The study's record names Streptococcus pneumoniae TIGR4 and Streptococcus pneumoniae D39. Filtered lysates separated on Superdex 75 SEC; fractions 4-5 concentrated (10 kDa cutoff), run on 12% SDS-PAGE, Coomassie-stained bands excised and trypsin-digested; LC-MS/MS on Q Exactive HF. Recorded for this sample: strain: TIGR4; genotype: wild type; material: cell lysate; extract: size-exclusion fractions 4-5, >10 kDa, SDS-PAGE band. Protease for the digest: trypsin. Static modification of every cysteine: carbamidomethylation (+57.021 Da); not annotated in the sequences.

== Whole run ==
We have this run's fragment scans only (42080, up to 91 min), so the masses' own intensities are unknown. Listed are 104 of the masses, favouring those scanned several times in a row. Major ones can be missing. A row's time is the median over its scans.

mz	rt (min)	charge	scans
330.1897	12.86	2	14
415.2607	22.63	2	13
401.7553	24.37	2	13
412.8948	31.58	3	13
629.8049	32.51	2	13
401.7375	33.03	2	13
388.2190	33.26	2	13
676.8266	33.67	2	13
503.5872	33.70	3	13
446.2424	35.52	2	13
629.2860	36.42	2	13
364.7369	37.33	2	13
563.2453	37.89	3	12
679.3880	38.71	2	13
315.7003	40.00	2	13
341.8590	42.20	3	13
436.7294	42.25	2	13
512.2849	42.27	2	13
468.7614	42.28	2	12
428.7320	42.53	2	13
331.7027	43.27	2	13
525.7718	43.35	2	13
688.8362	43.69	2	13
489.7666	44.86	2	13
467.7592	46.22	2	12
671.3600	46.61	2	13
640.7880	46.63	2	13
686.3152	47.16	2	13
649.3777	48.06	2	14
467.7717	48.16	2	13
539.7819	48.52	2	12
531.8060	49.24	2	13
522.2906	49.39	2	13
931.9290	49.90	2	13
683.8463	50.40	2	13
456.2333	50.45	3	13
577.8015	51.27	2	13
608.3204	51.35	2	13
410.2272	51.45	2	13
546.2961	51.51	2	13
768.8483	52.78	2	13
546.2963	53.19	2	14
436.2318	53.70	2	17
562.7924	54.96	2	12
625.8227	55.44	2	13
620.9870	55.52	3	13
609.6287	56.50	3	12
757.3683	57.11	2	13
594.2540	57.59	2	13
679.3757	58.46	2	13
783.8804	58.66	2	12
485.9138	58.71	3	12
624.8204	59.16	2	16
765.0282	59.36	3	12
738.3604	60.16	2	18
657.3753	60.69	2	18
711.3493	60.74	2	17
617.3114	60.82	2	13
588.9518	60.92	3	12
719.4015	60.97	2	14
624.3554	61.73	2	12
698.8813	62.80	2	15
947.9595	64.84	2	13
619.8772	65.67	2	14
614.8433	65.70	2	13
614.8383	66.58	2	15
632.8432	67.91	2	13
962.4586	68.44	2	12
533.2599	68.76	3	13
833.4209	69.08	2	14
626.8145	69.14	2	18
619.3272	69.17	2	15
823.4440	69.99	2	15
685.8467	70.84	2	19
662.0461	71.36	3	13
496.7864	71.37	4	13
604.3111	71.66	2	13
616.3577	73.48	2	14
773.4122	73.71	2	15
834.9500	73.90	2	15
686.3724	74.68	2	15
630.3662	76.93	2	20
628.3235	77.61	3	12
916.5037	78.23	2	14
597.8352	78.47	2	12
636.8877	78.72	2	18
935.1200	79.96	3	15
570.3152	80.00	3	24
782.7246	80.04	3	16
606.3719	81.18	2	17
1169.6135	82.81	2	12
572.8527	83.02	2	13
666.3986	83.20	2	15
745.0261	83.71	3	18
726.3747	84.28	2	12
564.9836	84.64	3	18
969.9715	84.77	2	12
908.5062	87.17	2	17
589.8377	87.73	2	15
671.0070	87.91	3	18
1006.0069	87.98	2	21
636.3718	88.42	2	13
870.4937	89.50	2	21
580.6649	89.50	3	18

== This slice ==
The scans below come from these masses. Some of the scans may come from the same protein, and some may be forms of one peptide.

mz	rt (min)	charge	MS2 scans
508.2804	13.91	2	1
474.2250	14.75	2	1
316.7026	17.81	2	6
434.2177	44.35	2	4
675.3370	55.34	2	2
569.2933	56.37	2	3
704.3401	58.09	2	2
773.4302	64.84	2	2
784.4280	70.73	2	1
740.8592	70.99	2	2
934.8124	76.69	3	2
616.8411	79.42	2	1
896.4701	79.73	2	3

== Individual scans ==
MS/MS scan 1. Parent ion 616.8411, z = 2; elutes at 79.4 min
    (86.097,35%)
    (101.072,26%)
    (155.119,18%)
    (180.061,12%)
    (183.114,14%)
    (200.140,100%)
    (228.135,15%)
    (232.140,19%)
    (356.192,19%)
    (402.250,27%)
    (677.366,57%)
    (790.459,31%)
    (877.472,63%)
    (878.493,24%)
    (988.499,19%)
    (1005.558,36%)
Assignments: y2+ +GR = 232.140, y4+ +GL = 402.250, y6+ +FQ = 677.366, y7+ +L = 790.459, y8+ +S = 877.472, y9+ +Q = 1005.558, b2+ +NL = 228.135, b3+ +Q = 356.192, a2+ = 200.140, imm L/I = 86.097, imm Q = 101.072
First choice: NLQSLFQGLGR (firm, 99%)

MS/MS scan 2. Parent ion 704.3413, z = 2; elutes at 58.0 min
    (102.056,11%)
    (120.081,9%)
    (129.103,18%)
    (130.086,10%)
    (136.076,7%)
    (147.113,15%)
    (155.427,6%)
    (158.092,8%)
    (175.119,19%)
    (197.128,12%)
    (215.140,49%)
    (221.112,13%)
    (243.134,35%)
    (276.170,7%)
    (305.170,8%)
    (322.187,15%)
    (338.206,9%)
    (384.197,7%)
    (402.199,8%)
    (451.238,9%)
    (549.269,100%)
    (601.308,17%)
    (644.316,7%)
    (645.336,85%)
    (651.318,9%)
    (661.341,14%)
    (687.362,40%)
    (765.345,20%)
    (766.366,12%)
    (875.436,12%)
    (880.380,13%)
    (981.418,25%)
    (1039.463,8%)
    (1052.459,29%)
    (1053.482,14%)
Assignments: y1+ +R = 175.119, y2+ +F = 322.187, y3+ +E = 451.238, y5+ +AE = 651.318, y6+ +N = 765.345, y7+ +D = 880.380, y8+ +T = 981.418, y9+ +A = 1052.459, b2+ +EL = 243.134, y1-NH3+ = 158.092, b3-H2O+ = 338.206, a1+ = 102.056, a2+ = 215.140, imm F = 120.081
First choice: ELLATDNAEEFR (firm, 99%)

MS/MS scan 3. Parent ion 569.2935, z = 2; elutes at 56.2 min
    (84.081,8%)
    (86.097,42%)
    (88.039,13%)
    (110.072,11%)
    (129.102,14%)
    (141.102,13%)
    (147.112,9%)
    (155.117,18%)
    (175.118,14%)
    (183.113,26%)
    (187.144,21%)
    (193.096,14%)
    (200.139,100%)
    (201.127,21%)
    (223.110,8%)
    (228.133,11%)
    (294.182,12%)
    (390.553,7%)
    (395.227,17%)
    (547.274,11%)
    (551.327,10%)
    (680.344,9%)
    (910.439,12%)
Assignments: y1+ +K = 147.112, y2+ +F = 294.182, y3+ +T = 395.227, y5+ +GV = 551.327, y8+ +TEE = 910.439, b2+ +NI = 228.133, y1-H2O+ = 129.102, a2+ = 200.139, imm K-NH3 = 84.081, imm L/I = 86.097
First choice: NITEEGVTFK (firm, 99%)

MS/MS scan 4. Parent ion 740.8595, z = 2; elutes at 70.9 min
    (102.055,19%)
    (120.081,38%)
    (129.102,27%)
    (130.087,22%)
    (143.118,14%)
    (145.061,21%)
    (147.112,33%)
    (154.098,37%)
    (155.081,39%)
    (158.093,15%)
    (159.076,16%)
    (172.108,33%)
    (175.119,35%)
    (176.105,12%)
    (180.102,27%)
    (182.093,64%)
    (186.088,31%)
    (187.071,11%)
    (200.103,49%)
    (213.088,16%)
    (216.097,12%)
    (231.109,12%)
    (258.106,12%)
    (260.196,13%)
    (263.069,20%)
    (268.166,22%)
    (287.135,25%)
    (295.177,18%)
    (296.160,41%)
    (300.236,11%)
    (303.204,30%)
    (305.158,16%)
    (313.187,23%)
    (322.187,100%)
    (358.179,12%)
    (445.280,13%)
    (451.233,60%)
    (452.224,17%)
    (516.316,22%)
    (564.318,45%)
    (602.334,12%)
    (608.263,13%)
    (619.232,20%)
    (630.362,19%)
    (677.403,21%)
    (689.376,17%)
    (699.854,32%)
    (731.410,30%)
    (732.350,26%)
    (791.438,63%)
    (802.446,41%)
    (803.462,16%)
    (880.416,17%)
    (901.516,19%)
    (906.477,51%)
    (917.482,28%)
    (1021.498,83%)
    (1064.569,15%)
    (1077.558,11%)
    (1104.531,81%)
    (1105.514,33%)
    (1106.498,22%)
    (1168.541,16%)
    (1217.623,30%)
Assignments: y1+ +R = 175.119, y2+ +F = 322.187, y3+ +E = 451.233, y4+ +L = 564.318, y5+ +L = 677.403, y6+ +N = 791.438, y7+ +D = 906.477, y8+ +D = 1021.498, y9+ +M[+15.9949] = 1168.541, b2+ +QA = 200.103, b3+ +I = 313.187, y1-NH3+ = 158.093, y2-NH3+ = 305.158, y9-CH4SO+ = 1104.531, y10-CH4SO+ = 1217.623, b2-H2O+ = 182.093, b3-H2O+ = 295.177, b3-NH3+ = 296.160, a2+ = 172.108, parent-NH3++ = 732.350, int M[+15.9949]D = 263.069, imm E = 102.055, imm F = 120.081
First choice: QAIM[+15.9949]DDNLLEFR (firm, 99%)

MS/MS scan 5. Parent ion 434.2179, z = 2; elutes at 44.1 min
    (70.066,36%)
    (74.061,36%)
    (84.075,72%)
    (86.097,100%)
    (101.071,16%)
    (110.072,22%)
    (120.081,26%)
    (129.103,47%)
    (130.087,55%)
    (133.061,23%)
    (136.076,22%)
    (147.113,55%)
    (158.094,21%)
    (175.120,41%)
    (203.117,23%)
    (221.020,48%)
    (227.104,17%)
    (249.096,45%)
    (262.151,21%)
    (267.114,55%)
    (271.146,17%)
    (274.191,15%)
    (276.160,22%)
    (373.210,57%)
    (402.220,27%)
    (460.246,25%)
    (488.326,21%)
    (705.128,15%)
Assignments: y1+ +K = 147.113, y2+ +E = 276.160, y3+ +P = 373.210, y4+ +S = 460.246, y1-H2O+ = 129.103, y1-NH3+ = 130.087, a2+ = 267.114, parent-CH4SO++ = 402.220, int PE = 227.104, imm P = 70.066, imm L/I = 86.097, imm F = 120.081
First choice: M[+15.9949]FLSPEK (good, 95%)

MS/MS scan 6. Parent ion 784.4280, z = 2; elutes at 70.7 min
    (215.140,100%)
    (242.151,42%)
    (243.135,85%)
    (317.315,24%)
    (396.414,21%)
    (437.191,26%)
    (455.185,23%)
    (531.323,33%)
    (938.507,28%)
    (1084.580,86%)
Assignments: y4+ = 531.323, y10+ = 1084.580, b2+ +EI = 243.135, a2+ = 215.140, int LQ = 242.151, int PGAND = 455.185
First choice: EILQPGANDVWVVK (tentative, 60%)

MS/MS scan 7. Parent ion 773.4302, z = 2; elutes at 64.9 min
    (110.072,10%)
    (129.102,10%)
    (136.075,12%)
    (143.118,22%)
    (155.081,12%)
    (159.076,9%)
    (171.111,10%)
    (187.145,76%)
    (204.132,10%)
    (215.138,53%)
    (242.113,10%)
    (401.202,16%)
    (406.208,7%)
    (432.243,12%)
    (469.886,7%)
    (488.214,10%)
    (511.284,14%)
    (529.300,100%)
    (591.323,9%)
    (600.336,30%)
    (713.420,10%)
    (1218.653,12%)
Assignments: y4+ = 432.243, y5+ +P = 529.300, y6+ +A = 600.336, y7+ +I = 713.420, y12+ = 1218.653, b2+ +TL = 215.138, y1-H2O+ = 129.102, y5-H2O+ = 511.284, a2+ = 187.145, int PG = 155.081, int PGS = 242.113, imm Y = 136.075
First choice: TLLPGSTYIAPPSTK (good, 90%)

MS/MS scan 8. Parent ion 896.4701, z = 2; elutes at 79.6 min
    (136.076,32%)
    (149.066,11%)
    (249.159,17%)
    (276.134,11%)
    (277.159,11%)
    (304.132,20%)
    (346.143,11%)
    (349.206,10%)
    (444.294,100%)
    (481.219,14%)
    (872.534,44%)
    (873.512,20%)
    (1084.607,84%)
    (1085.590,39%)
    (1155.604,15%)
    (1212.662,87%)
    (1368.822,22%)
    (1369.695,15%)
Assignments: y4+ = 444.294, y8+ = 872.534, y10+ +PD = 1084.607, y12+ +GA = 1212.662, b2+ +YL = 277.159, b4+ +M[+15.9949]G = 481.219, a2+ = 249.159, imm Y = 136.076
First choice: YLM[+15.9949]GVGAPDSLIDGVIR (good, 90%)

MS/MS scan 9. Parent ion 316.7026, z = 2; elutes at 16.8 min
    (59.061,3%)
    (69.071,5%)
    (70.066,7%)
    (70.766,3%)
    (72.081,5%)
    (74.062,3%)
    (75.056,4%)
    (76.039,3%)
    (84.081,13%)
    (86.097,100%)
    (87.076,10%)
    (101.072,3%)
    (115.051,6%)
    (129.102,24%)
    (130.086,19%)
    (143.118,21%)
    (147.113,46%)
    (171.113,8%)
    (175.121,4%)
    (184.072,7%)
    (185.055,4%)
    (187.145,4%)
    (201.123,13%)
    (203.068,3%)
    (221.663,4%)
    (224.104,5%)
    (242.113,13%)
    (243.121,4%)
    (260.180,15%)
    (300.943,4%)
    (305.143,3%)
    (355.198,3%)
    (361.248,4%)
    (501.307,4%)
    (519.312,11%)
Assignments: -
First choice: none found

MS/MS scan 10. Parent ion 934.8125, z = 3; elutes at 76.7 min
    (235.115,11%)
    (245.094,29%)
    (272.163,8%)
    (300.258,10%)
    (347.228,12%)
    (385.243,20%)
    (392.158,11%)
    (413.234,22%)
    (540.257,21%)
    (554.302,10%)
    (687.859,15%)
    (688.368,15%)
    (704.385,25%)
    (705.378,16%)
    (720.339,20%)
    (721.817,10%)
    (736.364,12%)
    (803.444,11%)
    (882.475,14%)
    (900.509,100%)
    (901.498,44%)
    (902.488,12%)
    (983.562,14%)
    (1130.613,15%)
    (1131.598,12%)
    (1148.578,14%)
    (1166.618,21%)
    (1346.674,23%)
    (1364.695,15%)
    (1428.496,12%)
Assignments: y3+ +TVK = 347.228, y7+ = 704.385, y8+ +V = 803.444, y9+ +P = 900.509, b4+ = 413.234, b11+ = 1166.618, b13+ +PT = 1364.695, y11-CH4SO+ = 1130.613, b11-H2O+ = 1148.578, b13-H2O+ = 1346.674, a3+ = 272.163, a4+ = 385.243, int PM[+15.9949]F = 392.158
First choice: LGEIITPHGTFPTPM[+15.9949]FM[+15.9949]PVGTQATVK (tentative, 60%)

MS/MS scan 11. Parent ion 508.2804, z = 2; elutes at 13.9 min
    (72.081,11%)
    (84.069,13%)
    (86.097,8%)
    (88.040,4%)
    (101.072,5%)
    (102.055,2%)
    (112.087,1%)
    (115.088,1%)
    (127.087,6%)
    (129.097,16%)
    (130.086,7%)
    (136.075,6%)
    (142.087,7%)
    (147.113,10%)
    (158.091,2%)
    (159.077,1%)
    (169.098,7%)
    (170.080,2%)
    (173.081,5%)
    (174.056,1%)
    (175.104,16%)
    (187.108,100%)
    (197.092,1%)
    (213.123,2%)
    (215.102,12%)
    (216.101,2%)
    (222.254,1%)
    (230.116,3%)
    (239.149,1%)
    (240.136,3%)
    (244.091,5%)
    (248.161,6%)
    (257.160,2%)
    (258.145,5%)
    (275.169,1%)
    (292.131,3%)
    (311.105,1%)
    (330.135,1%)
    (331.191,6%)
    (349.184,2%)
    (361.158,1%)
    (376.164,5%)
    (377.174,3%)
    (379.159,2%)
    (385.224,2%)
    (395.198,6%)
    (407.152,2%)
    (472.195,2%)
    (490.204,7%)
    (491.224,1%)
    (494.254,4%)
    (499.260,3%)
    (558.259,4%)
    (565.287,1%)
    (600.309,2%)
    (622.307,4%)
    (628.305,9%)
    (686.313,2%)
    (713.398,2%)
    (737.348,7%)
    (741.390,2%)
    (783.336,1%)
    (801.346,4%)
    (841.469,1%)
Assignments: y1+ +K = 147.113, y2+ +Q = 275.169, b3+ +RVE = 385.224, b4+ +N = 499.260, b5+ +E = 628.305, b6+ +L = 741.390, y1-NH3+ = 130.086, y2-H2O+ = 257.160, y2-NH3+ = 258.145, b2-NH3+ = 239.149, a5+ = 600.309, a6+ = 713.398, imm V = 72.081, imm L/I = 86.097, imm Q = 101.072, imm E = 102.055, imm R-NH3 = 112.087
First choice: RVENELQK (firm, 98%)

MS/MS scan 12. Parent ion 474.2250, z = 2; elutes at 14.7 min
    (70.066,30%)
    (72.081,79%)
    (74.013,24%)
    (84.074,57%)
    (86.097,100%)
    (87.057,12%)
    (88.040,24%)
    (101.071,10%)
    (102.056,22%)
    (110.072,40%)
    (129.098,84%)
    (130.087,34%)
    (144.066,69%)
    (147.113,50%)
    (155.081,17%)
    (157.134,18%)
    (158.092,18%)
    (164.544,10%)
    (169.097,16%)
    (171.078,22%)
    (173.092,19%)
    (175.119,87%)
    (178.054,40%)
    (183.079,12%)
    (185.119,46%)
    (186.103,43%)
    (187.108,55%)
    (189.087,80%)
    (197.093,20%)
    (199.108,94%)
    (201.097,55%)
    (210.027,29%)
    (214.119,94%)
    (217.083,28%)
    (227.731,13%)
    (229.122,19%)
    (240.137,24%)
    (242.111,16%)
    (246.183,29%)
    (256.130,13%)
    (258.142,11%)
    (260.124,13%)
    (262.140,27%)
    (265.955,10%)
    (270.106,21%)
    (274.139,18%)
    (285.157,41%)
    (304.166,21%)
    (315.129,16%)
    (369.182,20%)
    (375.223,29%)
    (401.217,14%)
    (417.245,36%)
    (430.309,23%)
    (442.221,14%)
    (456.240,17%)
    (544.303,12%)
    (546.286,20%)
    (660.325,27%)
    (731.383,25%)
Assignments: y1+ +R = 175.119, y2+ +E = 304.166, y3+ +L = 417.245, y4+ +E = 546.286, y5+ +N = 660.325, y6+ +A = 731.383, b2+ +DT = 217.083, y1-NH3+ = 158.092, b3-H2O+ = 270.106, a1+ = 88.040, a2+ = 189.087, a3+ = 260.124, int ANE = 315.129, imm L/I = 86.097, imm E = 102.056
First choice: DTANELER (firm, 99%)

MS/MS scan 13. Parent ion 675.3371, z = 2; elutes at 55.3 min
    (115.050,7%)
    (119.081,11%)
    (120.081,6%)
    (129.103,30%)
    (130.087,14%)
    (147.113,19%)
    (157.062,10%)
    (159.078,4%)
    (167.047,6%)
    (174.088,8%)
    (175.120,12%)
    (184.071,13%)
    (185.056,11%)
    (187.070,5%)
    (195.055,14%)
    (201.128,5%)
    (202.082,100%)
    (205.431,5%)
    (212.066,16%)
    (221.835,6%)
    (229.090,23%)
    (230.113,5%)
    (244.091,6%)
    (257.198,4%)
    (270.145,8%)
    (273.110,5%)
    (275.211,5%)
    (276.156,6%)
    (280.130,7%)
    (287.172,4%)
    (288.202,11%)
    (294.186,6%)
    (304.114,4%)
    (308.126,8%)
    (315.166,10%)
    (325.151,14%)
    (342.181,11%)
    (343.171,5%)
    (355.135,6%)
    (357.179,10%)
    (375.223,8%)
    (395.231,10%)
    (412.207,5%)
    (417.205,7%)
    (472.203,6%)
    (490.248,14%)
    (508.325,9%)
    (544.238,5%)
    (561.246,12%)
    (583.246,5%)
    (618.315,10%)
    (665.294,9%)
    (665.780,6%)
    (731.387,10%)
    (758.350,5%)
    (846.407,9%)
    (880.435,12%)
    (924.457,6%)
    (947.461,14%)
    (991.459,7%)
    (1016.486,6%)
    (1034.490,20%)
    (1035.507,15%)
Assignments: y1+ +K = 147.113, y2+ +F = 294.186, y3+ +T = 395.231, y7+ = 880.435, y10++ +NLQ = 618.315, b2+ +NN = 229.090, b3+ +L = 342.181, y1-H2O+ = 129.103, y1-NH3+ = 130.087, y8-NH3+ = 991.459, b2-NH3+ = 212.066, b3-NH3+ = 325.151, imm F = 120.081
First choice: NNLQNEELTFK (good, 95%)

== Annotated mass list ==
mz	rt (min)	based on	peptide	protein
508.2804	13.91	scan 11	RVENELQK	rqcH
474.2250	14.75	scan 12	DTANELER	rqcH
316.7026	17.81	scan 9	unassigned	-
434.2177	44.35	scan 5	M[+15.9949]FLSPEK	tgt
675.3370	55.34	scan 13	NNLQNEELTFK	rqcH
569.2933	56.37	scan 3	NITEEGVTFK	tgt
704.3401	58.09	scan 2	ELLATDNAEEFR	rqcH
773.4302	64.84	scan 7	TLLPGSTYIAPPSTK	a variant or close relative of rqcH
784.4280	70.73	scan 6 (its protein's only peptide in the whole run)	EILQPGANDVWVVK (uncertain)	rimM, if the peptide is right (rests on one peptide)
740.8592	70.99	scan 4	QAIM[+15.9949]DDNLLEFR	tgt
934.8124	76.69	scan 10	LGEIITPHGTFPTPM[+15.9949]FM[+15.9949]PVGTQATVK (uncertain)	tgt, if the peptide is right
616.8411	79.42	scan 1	NLQSLFQGLGR	rqcH
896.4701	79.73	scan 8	YLM[+15.9949]GVGAPDSLIDGVIR	tgt

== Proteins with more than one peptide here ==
- Scans 1, 2, 7, 11, 12 and 13: 6 peptides of Rqc2 homolog RqcH (rqcH, A0A0H2ZPC8) or of its close relatives.
- Scans 3, 4, 5 and 8: 4 peptides of Queuine tRNA-ribosyltransferase (tgt, Q04IB3). These scans cover residues 110-119, 127-133, 248-264 and 353-364 of its 380 residues. Scan 10 may belong here too.